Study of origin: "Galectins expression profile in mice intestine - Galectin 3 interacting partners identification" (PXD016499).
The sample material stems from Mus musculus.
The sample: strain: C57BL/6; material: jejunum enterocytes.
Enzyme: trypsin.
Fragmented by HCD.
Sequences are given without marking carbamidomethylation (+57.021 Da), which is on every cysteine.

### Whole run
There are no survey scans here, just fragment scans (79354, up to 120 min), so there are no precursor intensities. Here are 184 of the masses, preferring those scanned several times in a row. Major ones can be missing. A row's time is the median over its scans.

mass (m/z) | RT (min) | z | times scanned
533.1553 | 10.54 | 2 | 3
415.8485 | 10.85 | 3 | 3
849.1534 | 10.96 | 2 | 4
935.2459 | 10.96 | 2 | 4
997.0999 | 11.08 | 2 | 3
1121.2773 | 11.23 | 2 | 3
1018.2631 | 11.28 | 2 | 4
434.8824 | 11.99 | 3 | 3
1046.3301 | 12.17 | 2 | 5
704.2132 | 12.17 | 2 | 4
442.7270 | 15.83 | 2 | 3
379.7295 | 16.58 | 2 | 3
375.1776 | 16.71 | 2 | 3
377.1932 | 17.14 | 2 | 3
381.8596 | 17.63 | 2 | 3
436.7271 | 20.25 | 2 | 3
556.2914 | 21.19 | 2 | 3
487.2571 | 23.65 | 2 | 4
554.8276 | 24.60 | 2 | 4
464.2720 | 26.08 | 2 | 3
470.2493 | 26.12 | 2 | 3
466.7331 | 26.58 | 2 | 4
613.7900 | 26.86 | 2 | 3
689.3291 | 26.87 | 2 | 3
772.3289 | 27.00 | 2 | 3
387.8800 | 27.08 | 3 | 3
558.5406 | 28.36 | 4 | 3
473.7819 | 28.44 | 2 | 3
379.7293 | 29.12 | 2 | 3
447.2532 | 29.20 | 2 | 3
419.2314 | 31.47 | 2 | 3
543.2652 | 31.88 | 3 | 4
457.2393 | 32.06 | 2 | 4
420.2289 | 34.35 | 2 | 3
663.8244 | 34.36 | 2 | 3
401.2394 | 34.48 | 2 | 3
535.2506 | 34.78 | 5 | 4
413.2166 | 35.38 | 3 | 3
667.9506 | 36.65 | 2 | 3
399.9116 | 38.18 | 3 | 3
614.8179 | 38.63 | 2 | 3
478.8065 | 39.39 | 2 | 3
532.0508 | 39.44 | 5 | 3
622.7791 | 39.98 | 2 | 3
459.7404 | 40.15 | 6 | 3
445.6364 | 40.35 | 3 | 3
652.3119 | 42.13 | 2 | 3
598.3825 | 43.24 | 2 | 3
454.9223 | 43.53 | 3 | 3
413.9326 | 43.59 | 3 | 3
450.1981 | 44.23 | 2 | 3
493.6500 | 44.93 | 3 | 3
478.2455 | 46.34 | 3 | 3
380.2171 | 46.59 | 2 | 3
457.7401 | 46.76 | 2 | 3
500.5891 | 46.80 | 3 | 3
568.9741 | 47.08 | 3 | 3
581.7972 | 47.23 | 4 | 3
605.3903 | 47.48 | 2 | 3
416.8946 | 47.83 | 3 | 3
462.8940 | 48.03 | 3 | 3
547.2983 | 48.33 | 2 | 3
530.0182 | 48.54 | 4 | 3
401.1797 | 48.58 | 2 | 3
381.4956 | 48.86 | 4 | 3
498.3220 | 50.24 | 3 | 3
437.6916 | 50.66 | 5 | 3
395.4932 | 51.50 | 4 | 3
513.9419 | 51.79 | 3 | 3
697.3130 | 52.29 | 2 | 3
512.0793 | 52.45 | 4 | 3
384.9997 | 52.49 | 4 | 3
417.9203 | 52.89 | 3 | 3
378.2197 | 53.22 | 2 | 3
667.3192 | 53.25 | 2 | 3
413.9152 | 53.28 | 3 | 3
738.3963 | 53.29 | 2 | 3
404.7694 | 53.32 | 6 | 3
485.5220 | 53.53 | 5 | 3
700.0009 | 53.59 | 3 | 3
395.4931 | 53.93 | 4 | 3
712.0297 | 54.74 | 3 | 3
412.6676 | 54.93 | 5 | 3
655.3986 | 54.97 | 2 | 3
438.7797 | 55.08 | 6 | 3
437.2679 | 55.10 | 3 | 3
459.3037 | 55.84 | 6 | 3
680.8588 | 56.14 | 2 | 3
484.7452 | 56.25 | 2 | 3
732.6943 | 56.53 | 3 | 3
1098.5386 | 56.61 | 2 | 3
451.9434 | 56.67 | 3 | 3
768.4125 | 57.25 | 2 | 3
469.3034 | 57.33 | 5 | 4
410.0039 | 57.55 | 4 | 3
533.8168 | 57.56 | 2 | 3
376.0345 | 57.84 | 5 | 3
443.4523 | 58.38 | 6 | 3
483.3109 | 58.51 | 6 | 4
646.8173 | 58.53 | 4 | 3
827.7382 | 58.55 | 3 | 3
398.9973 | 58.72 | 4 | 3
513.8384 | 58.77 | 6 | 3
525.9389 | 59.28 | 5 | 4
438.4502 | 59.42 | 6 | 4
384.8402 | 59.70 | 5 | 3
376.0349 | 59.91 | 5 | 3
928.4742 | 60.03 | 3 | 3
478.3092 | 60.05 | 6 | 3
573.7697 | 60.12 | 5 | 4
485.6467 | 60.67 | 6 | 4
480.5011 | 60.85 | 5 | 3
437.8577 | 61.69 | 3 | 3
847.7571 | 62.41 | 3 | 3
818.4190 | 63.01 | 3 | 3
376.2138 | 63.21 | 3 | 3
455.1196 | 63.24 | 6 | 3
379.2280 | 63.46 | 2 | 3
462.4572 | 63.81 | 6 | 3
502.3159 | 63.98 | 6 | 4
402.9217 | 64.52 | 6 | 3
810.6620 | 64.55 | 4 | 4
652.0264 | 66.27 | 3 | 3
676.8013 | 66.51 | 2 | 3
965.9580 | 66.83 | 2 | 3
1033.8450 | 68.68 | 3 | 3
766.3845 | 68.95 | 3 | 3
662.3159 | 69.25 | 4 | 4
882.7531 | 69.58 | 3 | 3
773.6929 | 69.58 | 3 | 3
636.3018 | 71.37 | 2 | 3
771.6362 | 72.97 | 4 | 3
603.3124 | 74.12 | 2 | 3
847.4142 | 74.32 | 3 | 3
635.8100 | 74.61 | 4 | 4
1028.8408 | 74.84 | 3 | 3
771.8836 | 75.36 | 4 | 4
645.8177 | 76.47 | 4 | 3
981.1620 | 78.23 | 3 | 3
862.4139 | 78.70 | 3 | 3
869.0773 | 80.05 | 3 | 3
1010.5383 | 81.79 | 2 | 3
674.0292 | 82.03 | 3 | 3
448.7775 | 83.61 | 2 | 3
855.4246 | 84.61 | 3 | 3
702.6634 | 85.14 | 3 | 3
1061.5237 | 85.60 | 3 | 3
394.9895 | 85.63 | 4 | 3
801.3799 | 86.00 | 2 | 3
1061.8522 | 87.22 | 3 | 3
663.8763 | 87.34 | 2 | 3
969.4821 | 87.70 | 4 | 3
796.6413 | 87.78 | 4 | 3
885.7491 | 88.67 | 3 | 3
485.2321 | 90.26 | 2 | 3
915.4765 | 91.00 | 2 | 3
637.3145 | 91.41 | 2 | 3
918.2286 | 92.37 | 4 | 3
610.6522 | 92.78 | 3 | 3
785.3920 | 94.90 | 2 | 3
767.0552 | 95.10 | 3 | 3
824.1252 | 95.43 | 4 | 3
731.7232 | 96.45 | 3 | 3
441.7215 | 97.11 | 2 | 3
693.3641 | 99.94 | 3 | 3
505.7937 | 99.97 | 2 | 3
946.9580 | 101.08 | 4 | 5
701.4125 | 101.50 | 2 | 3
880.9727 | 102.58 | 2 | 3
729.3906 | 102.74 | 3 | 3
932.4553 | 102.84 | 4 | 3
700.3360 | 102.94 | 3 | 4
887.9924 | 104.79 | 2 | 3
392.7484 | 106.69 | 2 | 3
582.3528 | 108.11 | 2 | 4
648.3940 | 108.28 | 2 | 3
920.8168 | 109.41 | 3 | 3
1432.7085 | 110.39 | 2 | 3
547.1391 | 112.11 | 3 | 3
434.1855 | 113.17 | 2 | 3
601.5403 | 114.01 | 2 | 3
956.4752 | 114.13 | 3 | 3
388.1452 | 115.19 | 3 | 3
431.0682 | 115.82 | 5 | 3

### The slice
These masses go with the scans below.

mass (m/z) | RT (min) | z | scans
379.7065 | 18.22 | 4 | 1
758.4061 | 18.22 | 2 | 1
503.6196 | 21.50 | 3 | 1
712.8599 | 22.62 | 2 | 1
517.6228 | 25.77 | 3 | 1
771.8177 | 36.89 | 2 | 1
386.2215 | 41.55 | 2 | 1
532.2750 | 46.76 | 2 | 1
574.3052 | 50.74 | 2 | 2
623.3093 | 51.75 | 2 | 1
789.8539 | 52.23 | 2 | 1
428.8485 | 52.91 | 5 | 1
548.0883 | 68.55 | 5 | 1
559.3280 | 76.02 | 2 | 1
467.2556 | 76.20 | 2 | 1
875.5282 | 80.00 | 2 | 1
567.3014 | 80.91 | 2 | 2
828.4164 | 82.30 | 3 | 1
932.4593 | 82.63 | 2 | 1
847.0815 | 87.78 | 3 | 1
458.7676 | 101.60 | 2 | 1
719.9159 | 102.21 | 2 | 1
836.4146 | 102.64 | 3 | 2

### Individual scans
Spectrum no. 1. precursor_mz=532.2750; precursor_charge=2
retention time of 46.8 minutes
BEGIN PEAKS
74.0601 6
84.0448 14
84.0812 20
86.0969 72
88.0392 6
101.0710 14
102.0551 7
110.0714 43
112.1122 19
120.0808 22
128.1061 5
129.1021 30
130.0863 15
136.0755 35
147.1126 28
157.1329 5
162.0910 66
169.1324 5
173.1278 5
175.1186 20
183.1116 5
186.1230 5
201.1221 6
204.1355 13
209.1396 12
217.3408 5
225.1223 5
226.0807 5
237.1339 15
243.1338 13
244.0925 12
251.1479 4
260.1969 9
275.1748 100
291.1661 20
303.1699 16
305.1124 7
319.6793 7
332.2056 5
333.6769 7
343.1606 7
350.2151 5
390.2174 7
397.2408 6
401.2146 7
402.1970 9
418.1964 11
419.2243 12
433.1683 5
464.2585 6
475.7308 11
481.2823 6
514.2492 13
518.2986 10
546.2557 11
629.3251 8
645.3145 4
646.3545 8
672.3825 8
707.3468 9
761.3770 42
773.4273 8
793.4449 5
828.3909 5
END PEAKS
Assignment: [+26.0157]-IYDQVQSGK, moderate, 80%
Fragment annotation: a(2) (275.1748), imm(L/I) (86.0969), y(7) (761.3770), imm(Y) (136.0755), y(1)-18 (129.1021), y(1) (147.1126), y(3) (291.1661), imm(K-17) (84.0812), a(1) (112.1122), b(2) (303.1699), y(1)-17 (130.0863), imm(Q-17) (84.0448), imm(Q) (101.0710), y(2) (204.1355), y(4) (419.2243), int. DQ (244.0925), b(3) (418.1964), b(4) (546.2557), y(4)-17 (402.1970), y(6)-17 (629.3251), y(6) (646.3545), y(4)-18 (401.2146), int. DQV (343.1606), imm(D) (88.0392), y(2)-18 (186.1230)

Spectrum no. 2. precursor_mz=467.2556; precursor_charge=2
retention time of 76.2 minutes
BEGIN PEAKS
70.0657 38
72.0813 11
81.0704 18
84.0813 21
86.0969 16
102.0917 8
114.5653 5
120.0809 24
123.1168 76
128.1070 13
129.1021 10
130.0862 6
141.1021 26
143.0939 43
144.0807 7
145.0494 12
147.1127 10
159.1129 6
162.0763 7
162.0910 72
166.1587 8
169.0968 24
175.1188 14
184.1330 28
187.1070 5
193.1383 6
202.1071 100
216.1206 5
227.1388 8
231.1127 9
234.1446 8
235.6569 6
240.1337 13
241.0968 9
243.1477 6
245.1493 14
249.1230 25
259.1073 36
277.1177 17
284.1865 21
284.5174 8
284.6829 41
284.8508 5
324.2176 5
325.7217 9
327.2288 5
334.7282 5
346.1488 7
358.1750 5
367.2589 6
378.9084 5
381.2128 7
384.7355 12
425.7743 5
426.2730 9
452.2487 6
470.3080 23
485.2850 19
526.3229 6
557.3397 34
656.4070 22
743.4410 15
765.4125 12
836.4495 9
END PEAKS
Assignment: PAALEAFSK, high, 95%
Fragment annotation: imm(P) (70.0657), a(2) (141.1021), b(2) (169.0968), imm(F) (120.0809), imm(K-17) (84.0813), imm(L/I) (86.0969), b(3) (240.1337), y(7) (765.4125), y(1)-18 (129.1021), y(1) (147.1127), y(8) (836.4495), y(2) (234.1446), y(3) (381.2128), y(1)-17 (130.0862), y(4) (452.2487)

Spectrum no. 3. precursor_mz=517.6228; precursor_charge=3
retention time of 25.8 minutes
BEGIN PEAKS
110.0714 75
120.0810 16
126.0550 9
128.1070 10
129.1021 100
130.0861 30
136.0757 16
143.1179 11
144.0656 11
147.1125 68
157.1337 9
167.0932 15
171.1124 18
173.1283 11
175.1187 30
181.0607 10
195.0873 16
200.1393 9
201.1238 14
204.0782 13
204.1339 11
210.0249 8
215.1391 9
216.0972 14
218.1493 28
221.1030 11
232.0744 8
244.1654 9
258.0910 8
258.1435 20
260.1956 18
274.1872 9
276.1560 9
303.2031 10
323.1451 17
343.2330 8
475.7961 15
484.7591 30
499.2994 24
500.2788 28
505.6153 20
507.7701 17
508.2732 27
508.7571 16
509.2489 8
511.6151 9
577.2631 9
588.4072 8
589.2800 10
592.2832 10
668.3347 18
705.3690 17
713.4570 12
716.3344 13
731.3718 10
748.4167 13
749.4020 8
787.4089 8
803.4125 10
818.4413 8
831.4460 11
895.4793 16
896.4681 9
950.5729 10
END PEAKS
Assignment: [+42.0106]-EDSVKPGAHLTVKK, very low, 30%
Fragment annotation: y(1)-18 (129.1021), imm(H) (110.0714), y(1) (147.1125), y(1)-17 (130.0861), y(9)(2+) (475.7961), a(1) (144.0656), y(9) (950.5729), prec-18(3+) (511.6151), y(5) (588.4072)

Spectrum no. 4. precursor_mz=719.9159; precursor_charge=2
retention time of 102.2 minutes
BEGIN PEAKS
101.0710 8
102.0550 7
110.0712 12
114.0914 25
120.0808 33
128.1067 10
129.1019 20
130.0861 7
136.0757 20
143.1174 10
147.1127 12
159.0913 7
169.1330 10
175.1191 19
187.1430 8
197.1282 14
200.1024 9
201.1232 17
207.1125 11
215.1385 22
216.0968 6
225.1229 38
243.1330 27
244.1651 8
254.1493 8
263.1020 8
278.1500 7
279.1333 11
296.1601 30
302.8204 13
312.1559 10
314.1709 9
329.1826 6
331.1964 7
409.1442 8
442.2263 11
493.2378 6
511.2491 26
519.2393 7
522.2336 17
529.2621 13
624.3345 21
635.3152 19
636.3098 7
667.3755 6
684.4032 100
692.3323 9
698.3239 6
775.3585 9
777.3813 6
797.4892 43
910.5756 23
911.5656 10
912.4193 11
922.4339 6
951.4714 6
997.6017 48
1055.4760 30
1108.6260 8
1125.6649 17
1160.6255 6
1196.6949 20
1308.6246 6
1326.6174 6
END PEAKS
Assignment: [+42.0106]-VTAQSIIPGILER, high, 90%
Fragment annotation: y(6) (684.4032), y(9) (997.6017), y(7) (797.4892), b(2)-18 (225.1229), b(3)-18 (296.1601), b(2) (243.1330), b(5)-18 (511.2491), a(1) (114.0914), y(8) (910.5756), a(2) (215.1385), b(6)-18 (624.3345), y(11) (1196.6949), y(1) (175.1191), y(10) (1125.6649), int. SI (201.1232), b(5) (529.2621), b(4) (442.2263), b(3) (314.1709), int. AQ (200.1024), imm(Q) (101.0710), y(10)-17 (1108.6260), imm(E) (102.0550), y(6)-17 (667.3755), int. QS (216.0968), int. QSI (329.1826)

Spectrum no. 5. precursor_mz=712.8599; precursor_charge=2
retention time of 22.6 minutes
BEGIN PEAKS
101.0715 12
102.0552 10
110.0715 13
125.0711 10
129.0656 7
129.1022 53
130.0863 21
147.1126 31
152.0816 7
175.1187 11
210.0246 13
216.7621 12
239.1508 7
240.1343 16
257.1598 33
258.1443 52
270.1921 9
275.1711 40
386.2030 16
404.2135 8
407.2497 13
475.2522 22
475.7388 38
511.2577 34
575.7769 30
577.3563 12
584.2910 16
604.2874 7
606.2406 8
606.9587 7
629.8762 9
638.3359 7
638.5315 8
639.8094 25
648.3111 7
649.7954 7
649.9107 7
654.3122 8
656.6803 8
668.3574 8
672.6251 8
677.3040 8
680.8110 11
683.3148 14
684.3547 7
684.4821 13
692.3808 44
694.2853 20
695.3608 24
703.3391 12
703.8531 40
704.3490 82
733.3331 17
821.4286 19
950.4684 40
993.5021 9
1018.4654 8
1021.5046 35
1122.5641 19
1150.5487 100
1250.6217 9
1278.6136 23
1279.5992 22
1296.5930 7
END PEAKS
Assignment: RLHGLDEEAEQK, very high, 99%
Fragment annotation: b(10) (1150.5487), prec-17(2+) (704.3490), y(1)-18 (129.1022), y(2)-17 (258.1443), b(6) (692.3808), prec-18(2+) (703.8531), b(8) (950.4684), y(2) (275.1711), b(8)(2+) (475.7388), b(9) (1021.5046), b(9)(2+) (511.2577), y(2)-18 (257.1598), y(1) (147.1126), b(10)(2+) (575.7769), b(11)(2+) (639.8094), b(11) (1278.6136), y(4) (475.2522), y(1)-17 (130.0863), b(7) (821.4286), y(6) (733.3331), y(3)-18 (386.2030), b(3) (407.2497), imm(H) (110.0715), b(5) (577.3563), imm(Q) (101.0715), imm(E) (102.0552), b(2) (270.1921), y(9) (1018.4654), y(3) (404.2135), y(5) (604.2874)

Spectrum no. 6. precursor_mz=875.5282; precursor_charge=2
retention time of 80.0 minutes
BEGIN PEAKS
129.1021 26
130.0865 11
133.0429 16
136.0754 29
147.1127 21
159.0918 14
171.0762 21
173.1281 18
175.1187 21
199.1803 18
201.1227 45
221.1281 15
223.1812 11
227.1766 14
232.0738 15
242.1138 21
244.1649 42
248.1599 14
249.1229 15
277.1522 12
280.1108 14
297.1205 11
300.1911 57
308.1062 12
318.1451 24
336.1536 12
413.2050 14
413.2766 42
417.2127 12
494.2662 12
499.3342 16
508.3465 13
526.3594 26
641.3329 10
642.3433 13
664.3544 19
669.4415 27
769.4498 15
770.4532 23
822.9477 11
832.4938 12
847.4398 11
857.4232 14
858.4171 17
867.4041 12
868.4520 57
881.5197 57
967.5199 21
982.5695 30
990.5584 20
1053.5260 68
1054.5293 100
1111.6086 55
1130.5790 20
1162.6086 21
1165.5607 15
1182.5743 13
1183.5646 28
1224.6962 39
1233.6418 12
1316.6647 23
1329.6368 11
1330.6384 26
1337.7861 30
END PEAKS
Assignment: TVVILIETPDGIPVKR, very high, 99%
Fragment annotation: y(8) (881.5197), b(3) (300.1911), y(10) (1111.6086), b(2) (201.1227), b(4) (413.2766), y(11) (1224.6962), y(9) (982.5695), y(12) (1337.7861), y(6) (669.4415), b(5) (526.3594), y(1) (175.1187), a(2) (173.1281), y(4) (499.3342), b(5)-18 (508.3465)
Probably mixed in: TFSVWYVPEVTGTHK, 2+, precursor 875.94. Ions: y(1) (147.1127), b(2) (249.1229), b(3) (336.1536), y(8) (868.4520), y(9) (967.5199), y(10) (1130.5790), y(11) (1316.6647)

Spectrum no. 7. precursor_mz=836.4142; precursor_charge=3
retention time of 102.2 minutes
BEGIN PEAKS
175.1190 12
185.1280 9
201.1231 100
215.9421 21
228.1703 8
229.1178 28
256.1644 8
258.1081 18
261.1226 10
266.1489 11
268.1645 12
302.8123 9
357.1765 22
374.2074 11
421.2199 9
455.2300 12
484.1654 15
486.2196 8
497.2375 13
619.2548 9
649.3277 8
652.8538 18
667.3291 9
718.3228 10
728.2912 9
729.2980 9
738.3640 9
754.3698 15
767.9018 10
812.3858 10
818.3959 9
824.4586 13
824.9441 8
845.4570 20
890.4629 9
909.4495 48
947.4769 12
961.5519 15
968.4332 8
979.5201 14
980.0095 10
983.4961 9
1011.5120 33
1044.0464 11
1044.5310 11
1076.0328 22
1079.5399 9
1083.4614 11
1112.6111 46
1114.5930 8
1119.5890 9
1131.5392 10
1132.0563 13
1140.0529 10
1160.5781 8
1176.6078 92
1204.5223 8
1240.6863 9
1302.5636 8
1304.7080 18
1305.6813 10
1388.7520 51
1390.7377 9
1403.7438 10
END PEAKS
Assignment: DIQEGADMLMVKPGLPYLDM[+15.9949]VR, very high, 99%
Fragment annotation: a(2) (201.1231), y(10) (1176.6078), y(7) (909.4495), y(10)-64 (1112.6111), y(18)(2+) (1011.5120), b(2) (229.1178), y(19)(2+) (1076.0328), b(3) (357.1765), y(11) (1304.7080), y(11)(2+) (652.8538), int. QE (258.1081), y(14)(2+) (824.4586), int. PGL (268.1645), y(16)(2+) (947.4769), y(7)(2+) (455.2300), y(1) (175.1190), int. LPY (374.2074), y(12) (1403.7438), y(6) (812.3858), y(20)-17(2+) (1131.5392), y(13)(2+) (767.9018), y(20)(2+) (1140.0529), int. PY (261.1226), y(9) (1079.5399), b(7) (729.2980), y(3) (421.2199), int. VK (228.1703), b(4) (486.2196), y(5) (649.3277)

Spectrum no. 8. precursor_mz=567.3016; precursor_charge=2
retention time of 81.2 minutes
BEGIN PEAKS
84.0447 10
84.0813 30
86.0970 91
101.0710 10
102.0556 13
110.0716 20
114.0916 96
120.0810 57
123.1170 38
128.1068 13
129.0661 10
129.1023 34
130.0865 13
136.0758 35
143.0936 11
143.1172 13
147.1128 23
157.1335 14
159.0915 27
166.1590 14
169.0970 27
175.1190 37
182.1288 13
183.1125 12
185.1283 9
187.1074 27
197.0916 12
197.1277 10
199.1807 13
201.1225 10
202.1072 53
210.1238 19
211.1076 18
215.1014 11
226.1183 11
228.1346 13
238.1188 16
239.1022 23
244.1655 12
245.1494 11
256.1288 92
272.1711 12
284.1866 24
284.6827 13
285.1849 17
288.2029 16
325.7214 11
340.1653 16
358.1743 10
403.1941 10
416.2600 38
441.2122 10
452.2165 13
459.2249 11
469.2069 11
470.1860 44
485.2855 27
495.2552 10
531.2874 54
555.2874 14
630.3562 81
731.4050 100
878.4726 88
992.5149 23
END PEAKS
Assignment: [+42.0106]-VNFTVDQIR, very high, 99%
Fragment annotation: y(6) (731.4050), a(1) (114.0916), b(2) (256.1288), imm(L/I) (86.0970), y(7) (878.4726), y(5) (630.3562), imm(F) (120.0810), y(4) (531.2874), y(3) (416.2600), y(1) (175.1190), int. VD-28 (187.1074), y(8) (992.5149), b(2)-17 (239.1022), y(2) (288.2029), b(2)-18 (238.1188), a(2) (228.1346), int. TV-18 (183.1125), int. VD (215.1014), b(3) (403.1941), int. TV (201.1225), imm(Q-17) (84.0447), imm(Q) (101.0710)

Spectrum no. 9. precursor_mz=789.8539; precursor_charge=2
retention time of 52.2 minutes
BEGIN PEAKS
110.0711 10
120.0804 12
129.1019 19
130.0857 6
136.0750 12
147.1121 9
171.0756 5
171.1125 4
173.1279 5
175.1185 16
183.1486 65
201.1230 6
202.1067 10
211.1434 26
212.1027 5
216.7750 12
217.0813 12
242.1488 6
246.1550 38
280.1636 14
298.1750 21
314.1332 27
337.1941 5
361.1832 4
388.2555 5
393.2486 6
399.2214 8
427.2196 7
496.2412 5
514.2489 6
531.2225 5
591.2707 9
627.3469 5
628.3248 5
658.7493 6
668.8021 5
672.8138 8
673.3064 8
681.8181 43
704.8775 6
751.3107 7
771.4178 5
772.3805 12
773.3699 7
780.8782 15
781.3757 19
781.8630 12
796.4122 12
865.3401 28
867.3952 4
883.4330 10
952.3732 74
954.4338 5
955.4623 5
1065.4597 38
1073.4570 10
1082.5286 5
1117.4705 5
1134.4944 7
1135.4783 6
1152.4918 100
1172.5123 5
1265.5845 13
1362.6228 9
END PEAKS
Assignment: TDPISLSNCTEDAR, very high, 99%
Fragment annotation: y(10) (1152.4918), y(8) (952.3732), int. PI-28 (183.1486), y(12)(2+) (681.8181), y(2) (246.1550), y(9) (1065.4597), y(7) (865.3401), b(3) (314.1332), int. PI (211.1434), int. PIS (298.1750), y(1) (175.1185), int. PIS-18 (280.1636), y(11) (1265.5845), b(2) (217.0813), y(5) (591.2707), y(12) (1362.6228), a(4) (399.2214), y(12)-18(2+) (672.8138), y(12)-17(2+) (673.3064), b(4) (427.2196), b(5) (514.2489), int. IS (201.1230), b(5)-18 (496.2412), int. IS-28 (173.1279), y(3) (361.1832)

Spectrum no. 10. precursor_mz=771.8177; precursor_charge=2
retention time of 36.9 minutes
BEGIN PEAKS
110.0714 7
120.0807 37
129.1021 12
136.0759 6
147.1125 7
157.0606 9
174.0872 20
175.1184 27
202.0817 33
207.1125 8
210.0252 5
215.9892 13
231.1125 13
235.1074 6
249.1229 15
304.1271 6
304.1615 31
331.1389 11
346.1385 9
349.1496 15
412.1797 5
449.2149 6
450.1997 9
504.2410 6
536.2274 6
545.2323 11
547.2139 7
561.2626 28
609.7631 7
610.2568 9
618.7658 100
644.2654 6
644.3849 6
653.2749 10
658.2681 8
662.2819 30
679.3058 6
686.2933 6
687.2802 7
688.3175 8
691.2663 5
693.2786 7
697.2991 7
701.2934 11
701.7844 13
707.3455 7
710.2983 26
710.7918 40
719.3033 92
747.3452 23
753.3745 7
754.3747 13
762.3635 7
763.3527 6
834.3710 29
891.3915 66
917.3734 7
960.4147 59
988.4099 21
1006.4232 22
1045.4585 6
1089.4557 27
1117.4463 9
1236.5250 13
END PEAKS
Assignment: unidentified

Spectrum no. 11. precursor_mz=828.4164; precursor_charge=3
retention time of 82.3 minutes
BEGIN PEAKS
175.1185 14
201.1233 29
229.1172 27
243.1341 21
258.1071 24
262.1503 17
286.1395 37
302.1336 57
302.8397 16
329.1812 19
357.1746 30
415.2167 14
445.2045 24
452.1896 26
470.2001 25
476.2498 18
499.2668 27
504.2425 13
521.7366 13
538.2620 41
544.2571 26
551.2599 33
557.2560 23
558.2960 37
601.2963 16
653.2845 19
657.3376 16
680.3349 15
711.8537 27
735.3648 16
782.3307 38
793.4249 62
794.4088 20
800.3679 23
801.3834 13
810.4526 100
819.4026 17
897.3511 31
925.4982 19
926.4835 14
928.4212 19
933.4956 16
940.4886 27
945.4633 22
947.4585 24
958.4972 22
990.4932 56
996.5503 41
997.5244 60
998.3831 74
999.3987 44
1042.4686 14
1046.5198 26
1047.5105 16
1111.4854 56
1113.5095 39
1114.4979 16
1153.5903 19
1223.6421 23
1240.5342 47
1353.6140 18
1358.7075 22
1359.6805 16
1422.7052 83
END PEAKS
Assignment: VEGAFPVTM[+15.9949]LPGDGVGPELM[+15.9949]HAVK, low, 40%
Fragment annotation: y(14) (1422.7052), y(9) (997.5244), y(19)(2+) (990.4932), b(3) (286.1395), int. PVTM[+15.9949]L (558.2960), b(4) (357.1746), a(2) (201.1233), b(2) (229.1172), y(8) (940.4886), y(14)(2+) (711.8537), y(9)(2+) (499.2668), int. EGA (258.1071), y(19)-64(2+) (958.4972), y(14)-64 (1358.7075), a(4) (329.1812), y(11) (1153.5903), a(5) (476.2498), b(6) (601.2963), b(5) (504.2425)

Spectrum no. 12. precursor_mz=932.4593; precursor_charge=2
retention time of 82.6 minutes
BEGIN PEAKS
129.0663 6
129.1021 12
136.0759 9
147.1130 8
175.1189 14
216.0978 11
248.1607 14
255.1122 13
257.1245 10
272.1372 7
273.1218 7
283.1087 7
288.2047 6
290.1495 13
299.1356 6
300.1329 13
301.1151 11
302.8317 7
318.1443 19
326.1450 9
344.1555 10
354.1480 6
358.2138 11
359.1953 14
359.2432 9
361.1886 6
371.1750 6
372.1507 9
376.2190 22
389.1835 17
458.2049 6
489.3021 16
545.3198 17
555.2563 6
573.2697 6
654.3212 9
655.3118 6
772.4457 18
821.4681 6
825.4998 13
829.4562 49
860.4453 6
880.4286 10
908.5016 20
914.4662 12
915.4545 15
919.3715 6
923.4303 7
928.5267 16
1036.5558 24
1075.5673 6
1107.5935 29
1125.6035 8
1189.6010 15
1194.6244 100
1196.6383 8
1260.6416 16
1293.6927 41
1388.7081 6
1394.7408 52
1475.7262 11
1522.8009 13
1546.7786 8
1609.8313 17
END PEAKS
Assignment: [+42.0106]-QFASQANM[+15.9949]VGPWIQTK, very low, 35%
Fragment annotation: y(7) (829.4562), y(3) (376.2190), b(2) (318.1443), y(6) (772.4457), b(3) (389.1835), y(4) (489.3021), y(11) (1260.6416), y(8) (928.5267), y(10) (1189.6010), y(3)-17 (359.1953), y(2) (248.1607), a(2) (290.1495), b(2)-18 (300.1329), y(1)-18 (129.1021), y(3)-18 (358.2138), b(2)-17 (301.1151), y(13) (1475.7262), b(3)-17 (372.1507), y(10)-64 (1125.6035), y(11)-64 (1196.6383), y(14) (1546.7786), y(1) (147.1130), b(4)-18 (458.2049), y(9) (1075.5673), b(8)-17 (919.3715), a(3) (361.1886), b(3)-18 (371.1750), y(12) (1388.7081)

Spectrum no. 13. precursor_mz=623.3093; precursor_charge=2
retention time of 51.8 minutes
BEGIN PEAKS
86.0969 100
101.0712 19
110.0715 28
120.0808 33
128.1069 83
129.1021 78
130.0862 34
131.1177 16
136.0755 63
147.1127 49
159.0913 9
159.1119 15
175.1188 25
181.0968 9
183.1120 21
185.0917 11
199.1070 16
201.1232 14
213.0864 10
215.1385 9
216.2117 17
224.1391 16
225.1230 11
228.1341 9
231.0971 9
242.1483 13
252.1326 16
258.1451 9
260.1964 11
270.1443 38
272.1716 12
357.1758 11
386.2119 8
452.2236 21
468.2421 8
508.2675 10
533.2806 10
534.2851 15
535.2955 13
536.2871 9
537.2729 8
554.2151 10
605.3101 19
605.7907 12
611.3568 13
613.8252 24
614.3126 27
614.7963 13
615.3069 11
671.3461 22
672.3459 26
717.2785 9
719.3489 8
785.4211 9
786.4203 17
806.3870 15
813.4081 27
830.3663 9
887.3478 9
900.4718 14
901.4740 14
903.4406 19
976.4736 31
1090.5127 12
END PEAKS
Assignment: [+42.0106]-LNYSDHDVIK, high, 85%
Fragment annotation: imm(L/I) (86.0969), a(1) (128.1069), y(1)-18 (129.1021), imm(Y) (136.0755), y(1) (147.1127), b(2) (270.1443), y(1)-17 (130.0862), y(8) (976.4736), imm(H) (110.0715), y(7) (813.4081), b(2)-18 (252.1326), prec-17(2+) (614.7963), a(2) (242.1483), y(9) (1090.5127), y(2) (260.1964), b(7) (887.3478)

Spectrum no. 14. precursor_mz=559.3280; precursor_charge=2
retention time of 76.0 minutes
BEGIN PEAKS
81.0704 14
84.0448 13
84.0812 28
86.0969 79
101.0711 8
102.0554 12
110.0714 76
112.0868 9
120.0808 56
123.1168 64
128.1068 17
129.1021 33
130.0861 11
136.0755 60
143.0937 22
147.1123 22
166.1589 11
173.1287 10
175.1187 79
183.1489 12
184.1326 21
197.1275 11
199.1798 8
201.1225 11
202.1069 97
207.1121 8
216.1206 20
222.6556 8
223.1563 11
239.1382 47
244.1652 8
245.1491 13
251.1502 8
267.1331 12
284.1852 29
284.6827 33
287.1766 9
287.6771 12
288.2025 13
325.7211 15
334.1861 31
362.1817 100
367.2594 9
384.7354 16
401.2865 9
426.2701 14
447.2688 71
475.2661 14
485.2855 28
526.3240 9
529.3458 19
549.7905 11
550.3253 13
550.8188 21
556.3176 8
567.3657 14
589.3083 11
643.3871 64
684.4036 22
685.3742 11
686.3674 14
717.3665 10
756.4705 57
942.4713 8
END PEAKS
Assignment: [-17.0265]-QLHLNQLIR, very high, 99%
Fragment annotation: b(3) (362.1817), y(1) (175.1187), imm(L/I) (86.0969), imm(H) (110.0714), y(7)(2+) (447.2688), y(5) (643.3871), y(6) (756.4705), a(3) (334.1861), prec-17(2+) (550.8188), y(4) (529.3458), b(4) (475.2661), y(2) (288.2025), prec-18(2+) (550.3253), a(1) (84.0448), b(5) (589.3083), int. LH-28 (223.1563), a(2) (197.1275), b(6) (717.3665), y(3) (401.2865), imm(R-17) (112.0868), int. LH (251.1502), b(2)-18 (207.1121), imm(Q) (101.0711)

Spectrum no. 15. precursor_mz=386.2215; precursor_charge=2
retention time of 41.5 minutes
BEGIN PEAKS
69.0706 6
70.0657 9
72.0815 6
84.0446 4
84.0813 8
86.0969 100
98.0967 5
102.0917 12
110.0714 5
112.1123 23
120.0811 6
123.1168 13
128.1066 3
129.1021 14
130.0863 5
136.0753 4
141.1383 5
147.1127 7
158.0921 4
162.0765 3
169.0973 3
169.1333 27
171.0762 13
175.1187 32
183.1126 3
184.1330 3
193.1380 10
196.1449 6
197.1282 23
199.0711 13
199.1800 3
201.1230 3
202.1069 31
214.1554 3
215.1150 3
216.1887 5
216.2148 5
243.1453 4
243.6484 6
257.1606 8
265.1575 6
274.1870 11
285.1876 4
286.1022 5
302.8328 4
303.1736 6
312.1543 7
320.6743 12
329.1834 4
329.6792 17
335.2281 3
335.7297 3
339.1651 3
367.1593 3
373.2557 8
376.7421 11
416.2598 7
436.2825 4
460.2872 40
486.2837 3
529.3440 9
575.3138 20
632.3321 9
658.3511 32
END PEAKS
Assignment: [+26.0157]-IGDSVVR, moderate, 75%
Fragment annotation: imm(L/I) (86.0969), y(4) (460.2872), y(1) (175.1187), a(2) (169.1333), b(2) (197.1282), a(1) (112.1123), y(5) (575.3138), y(2) (274.1870), y(6) (632.3321), y(2)-17 (257.1606), y(3) (373.2557), b(3) (312.1543), imm(V) (72.0815), y(1)-17 (158.0921)

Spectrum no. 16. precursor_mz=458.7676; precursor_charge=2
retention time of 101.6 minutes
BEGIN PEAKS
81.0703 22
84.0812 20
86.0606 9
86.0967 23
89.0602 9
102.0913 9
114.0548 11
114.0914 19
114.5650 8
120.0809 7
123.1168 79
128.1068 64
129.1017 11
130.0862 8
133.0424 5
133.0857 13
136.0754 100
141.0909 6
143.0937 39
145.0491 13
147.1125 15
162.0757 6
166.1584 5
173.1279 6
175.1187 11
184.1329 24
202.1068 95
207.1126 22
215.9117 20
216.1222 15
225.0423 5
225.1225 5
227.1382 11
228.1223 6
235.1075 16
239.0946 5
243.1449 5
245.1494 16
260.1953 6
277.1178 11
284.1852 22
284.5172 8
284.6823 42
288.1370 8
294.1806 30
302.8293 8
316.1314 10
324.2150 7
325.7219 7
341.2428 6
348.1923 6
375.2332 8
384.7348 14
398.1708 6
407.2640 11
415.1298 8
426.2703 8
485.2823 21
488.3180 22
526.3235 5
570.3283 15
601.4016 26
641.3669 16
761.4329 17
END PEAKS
Assignment: [+42.0106]-ICLLSLR, moderate, 75%
Fragment annotation: a(1) (128.1068), y(5) (601.4016), imm(L/I) (86.0967), y(4) (488.3180), y(6) (761.4329), y(1) (175.1187), b(2) (316.1314), y(3) (375.2332), a(2) (288.1370), imm(C(cam)) (133.0424)

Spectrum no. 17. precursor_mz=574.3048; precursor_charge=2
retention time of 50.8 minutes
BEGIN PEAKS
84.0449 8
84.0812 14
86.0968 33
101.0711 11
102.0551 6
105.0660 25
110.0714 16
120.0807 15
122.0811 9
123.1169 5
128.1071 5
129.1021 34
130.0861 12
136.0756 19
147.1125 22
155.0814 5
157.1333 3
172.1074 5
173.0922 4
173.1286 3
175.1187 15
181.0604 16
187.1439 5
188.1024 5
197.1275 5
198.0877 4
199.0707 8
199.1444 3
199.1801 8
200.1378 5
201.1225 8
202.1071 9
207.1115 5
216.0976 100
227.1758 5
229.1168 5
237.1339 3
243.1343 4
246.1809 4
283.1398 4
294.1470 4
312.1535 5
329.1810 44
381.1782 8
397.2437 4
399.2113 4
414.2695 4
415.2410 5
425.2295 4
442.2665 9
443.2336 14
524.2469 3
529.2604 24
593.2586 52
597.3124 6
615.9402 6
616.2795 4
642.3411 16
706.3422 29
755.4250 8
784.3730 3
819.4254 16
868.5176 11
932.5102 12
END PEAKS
Assignment: SQLILPDSM[+15.9949]K, very high, 99%
Fragment annotation: b(2) (216.0976), y(5) (593.2586), b(3) (329.1810), y(1)-18 (129.1021), imm(L/I) (86.0968), y(6) (706.3422), y(5)-64 (529.2604), y(1) (147.1125), y(7) (819.4254), y(6)-64 (642.3411), imm(K-17) (84.0812), y(1)-17 (130.0861), y(8) (932.5102), imm(Q) (101.0711), y(8)-64 (868.5176), b(4) (442.2665), imm(Q-17) (84.0449), y(7)-64 (755.4250), y(3) (381.1782), int. LI-28 (199.1801), b(2)-17 (199.0707), int. LI (227.1758), b(3)-17 (312.1535), a(2) (188.1024), a(4) (414.2695), b(2)-18 (198.0877), y(2) (294.1470)

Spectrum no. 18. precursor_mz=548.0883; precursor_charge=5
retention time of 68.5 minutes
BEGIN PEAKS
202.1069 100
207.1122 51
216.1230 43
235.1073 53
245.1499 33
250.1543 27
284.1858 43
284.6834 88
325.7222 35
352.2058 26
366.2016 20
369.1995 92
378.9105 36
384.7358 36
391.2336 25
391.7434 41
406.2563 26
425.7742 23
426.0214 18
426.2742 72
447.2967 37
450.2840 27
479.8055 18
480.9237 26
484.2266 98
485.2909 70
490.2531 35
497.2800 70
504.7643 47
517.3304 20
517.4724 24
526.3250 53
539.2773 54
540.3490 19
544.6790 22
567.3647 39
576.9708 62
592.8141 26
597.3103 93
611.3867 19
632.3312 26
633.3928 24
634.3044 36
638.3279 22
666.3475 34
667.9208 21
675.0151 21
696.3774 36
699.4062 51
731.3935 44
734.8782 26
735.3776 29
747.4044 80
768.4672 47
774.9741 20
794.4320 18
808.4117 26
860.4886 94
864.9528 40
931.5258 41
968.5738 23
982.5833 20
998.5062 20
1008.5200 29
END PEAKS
Assignment: SRPGVPHPDIQFHFLPSQVIDHGR, very high, 99%
Fragment annotation: y(4) (484.2266), y(5) (597.3103), y(3) (369.1995), b(5) (497.2800), b(15)(3+) (576.9708), b(14)(3+) (539.2773), y(9)(2+) (504.7643), b(7) (731.3935), b(15)(2+) (864.9528), y(6) (696.3774), b(13)(3+) (490.2531), b(12)(2+) (666.3475), y(9) (1008.5200), b(13)(2+) M+1 (735.3776), b(13)(2+) (734.8782), b(11)(2+) (592.8141), b(14)(2+) (808.4117), b(17)(3+) (638.3279), prec-17(5+) (544.6790), b(7)(2+) (366.2016)
Probably mixed in: YAILNEPFK, 2+, precursor 547.80. Ions: b(2) (235.1073), y(3) (391.2336), y(6) (747.4044), y(7) (860.4886), y(8) (931.5258)

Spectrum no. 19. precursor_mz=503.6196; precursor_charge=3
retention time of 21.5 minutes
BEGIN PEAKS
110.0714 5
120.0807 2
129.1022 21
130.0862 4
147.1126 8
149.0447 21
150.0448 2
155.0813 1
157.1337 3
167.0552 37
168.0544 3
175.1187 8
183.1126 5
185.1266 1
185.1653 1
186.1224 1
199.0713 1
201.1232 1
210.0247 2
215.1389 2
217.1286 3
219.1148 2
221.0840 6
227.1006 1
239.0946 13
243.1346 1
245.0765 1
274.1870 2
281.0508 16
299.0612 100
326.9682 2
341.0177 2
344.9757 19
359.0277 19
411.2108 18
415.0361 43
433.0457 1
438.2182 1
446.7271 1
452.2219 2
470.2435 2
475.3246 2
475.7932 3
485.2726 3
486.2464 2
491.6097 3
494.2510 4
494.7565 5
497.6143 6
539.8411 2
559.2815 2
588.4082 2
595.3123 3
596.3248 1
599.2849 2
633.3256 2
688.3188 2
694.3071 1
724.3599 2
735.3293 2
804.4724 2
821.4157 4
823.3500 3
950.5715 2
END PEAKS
Assignment: EDSVKPGAHLTVKK, high, 90%
Fragment annotation: y(1)-18 (129.1022), y(1) (147.1126), prec-18(3+) (497.6143), imm(H) (110.0714), y(1)-17 (130.0862), y(9)(2+) (475.7932), b(9)-18(2+) (452.2219), y(9) (950.5715), y(10)(2+) (539.8411), y(5) (588.4082), y(4) (475.3246), b(2) (245.0765)

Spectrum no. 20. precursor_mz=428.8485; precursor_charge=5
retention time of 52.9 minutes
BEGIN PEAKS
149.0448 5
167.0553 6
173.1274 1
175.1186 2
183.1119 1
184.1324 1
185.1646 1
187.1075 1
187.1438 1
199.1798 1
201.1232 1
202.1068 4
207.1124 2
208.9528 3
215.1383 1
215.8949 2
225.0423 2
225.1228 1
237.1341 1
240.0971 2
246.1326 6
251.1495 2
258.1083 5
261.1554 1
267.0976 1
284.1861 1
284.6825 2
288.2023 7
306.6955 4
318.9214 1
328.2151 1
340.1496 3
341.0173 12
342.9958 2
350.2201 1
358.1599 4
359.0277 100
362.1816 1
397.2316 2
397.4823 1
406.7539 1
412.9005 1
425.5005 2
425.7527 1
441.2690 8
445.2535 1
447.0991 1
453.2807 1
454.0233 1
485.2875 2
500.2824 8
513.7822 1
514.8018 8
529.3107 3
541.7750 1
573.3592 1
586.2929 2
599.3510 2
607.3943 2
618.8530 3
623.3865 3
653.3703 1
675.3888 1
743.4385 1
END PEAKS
Assignment: NDVILHVLPLHHVHGVVNK, high, 90%
Fragment annotation: y(14)(3+) (529.3107), y(11)(2+) (618.8530), y(9)(2+) (513.7822), y(8)(2+) (445.2535), y(2) (261.1554), y(6) (653.3703), y(12)(2+) (675.3888), y(11)(3+) (412.9005)

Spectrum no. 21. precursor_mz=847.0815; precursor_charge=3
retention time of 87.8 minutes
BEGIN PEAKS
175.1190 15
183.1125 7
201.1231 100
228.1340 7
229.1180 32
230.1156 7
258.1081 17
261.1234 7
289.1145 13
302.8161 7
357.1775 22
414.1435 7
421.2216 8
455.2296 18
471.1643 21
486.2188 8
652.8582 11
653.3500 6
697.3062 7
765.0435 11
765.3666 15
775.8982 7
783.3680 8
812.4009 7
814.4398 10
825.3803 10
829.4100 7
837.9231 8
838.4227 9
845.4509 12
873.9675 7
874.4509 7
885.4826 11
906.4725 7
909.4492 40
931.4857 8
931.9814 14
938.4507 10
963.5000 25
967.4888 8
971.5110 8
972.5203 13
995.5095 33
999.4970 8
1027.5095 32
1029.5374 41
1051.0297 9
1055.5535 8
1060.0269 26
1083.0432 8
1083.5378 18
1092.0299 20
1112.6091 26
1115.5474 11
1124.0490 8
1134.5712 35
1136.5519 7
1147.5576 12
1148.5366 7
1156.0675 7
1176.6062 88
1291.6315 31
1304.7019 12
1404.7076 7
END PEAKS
Assignment: DIQEGADM[+31.9898]LMVKPGLPYLDM[+15.9949]VR, very low, 20%; alternatively DIQEGADMLM[+31.9898]VKPGLPYLDM[+15.9949]VR, very low, 15%
Too few site-determining ions to place the modification firmly.
Fragment annotation, assuming the first: a(2) (201.1231), y(10) (1176.6062), y(7) (909.4492), y(18)-64(2+) (995.5095), b(2) (229.1180), y(18)(2+) (1027.5095), y(19)-64(2+) (1060.0269), y(10)-64 (1112.6091), b(3) (357.1775), y(19)(2+) (1092.0299), y(7)(2+) (455.2296), int. QE (258.1081), y(1) (175.1190), y(11) (1304.7019), y(7)-64 (845.4509), y(20)-17(2+) (1147.5576), y(11)(2+) (652.8582), b(4) (486.2188), y(3) (421.2216), y(6) (812.4009), y(20)(2+) (1156.0675), int. QE-28 (230.1156), int. PY (261.1234)

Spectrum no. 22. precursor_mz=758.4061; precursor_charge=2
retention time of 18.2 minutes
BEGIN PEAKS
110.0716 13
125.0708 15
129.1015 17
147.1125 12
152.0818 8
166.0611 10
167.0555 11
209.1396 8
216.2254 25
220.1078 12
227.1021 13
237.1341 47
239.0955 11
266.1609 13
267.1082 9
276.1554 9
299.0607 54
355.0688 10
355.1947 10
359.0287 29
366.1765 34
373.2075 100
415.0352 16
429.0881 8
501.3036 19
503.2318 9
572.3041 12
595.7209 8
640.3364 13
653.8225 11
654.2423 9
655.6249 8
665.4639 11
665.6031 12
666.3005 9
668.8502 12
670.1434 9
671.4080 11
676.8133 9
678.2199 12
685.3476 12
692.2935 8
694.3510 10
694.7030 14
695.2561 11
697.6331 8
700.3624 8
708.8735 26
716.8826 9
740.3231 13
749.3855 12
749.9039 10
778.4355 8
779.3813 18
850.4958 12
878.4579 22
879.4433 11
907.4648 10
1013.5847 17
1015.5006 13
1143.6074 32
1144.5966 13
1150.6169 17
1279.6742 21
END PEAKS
Assignment: VHEHYLVHKPEK, very high, 99%
Fragment annotation: y(3) (373.2075), b(2) (237.1341), b(3) (366.1765), b(9) (1143.6074), y(11)(2+) (708.8735), b(7) (878.4579), y(10) (1279.6742), y(4) (501.3036), b(6) (779.3813), y(8) (1013.5847), y(1)-18 (129.1015), y(9) (1150.6169), imm(H) (110.0716), int. PE (227.1021), b(8) (1015.5006), int. HK (266.1609), y(10)(2+) (640.3364), b(9)(2+) (572.3041), b(11)(2+) (685.3476), y(1) (147.1125), y(3)-18 (355.1947), prec-17(2+) (749.9039), int. HE (267.1082), b(5) (666.3005), y(2) (276.1554), b(4) (503.2318), a(2) (209.1396), y(11)-17(2+) (700.3624)

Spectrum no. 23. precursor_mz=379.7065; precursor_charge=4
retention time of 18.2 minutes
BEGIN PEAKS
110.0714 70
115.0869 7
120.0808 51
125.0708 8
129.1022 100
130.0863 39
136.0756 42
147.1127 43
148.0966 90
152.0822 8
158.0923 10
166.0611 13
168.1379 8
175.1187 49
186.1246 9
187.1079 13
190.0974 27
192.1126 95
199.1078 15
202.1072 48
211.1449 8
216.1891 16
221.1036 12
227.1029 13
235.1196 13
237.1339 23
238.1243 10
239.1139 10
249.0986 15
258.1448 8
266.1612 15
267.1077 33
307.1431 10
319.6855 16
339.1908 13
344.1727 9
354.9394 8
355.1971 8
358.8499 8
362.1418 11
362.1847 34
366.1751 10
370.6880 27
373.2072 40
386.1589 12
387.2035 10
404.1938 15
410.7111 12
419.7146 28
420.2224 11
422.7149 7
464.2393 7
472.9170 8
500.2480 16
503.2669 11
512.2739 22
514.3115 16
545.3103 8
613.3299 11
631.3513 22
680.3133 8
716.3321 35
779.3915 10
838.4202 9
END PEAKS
Same neutral mass as scan 22, in a different charge state and at about the same time. The peaks in common include that scan's b(2), b(3), b(6), y(1) and y(3).
Assignment: VHEHYLVHKPEK, very high, 99%
Fragment annotation: y(1)-18 (129.1022), imm(H) (110.0714), y(1) (147.1127), imm(Y) (136.0756), y(3) (373.2072), y(1)-17 (130.0863), b(2) (237.1339), y(5)(2+) (319.6855), y(3)(2+) (187.1079), b(6) (779.3915), b(3) (366.1751), y(11)(4+) (354.9394), y(2)-18 (258.1448), y(11)(3+) (472.9170), y(3)-18 (355.1971)

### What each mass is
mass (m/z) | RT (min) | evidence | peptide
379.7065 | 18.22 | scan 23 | VHEHYLVHKPEK
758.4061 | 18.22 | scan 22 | VHEHYLVHKPEK
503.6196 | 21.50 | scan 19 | EDSVKPGAHLTVKK
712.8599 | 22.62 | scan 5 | RLHGLDEEAEQK
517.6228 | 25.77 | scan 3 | [+42.0106]-EDSVKPGAHLTVKK (only a guess)
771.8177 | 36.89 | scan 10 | unknown
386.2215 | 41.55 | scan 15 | [+26.0157]-IGDSVVR (uncertain)
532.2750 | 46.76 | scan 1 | [+26.0157]-IYDQVQSGK (uncertain)
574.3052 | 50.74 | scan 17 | SQLILPDSM[+15.9949]K
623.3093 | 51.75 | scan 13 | [+42.0106]-LNYSDHDVIK
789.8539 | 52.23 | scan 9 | TDPISLSNCTEDAR
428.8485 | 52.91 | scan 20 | NDVILHVLPLHHVHGVVNK
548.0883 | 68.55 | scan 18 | SRPGVPHPDIQFHFLPSQVIDHGR
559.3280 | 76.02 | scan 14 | [-17.0265]-QLHLNQLIR
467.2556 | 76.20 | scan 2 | PAALEAFSK
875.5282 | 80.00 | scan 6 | TVVILIETPDGIPVKR
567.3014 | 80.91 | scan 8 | [+42.0106]-VNFTVDQIR
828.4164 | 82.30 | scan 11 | VEGAFPVTM[+15.9949]LPGDGVGPELM[+15.9949]HAVK (only a guess)
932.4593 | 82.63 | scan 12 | [+42.0106]-QFASQANM[+15.9949]VGPWIQTK (only a guess)
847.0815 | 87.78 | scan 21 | DIQEGADM[+31.9898]LMVKPGLPYLDM[+15.9949]VR (only a guess)
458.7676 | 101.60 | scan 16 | [+42.0106]-ICLLSLR (uncertain)
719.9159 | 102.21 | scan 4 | [+42.0106]-VTAQSIIPGILER
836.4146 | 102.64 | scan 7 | DIQEGADMLMVKPGLPYLDM[+15.9949]VR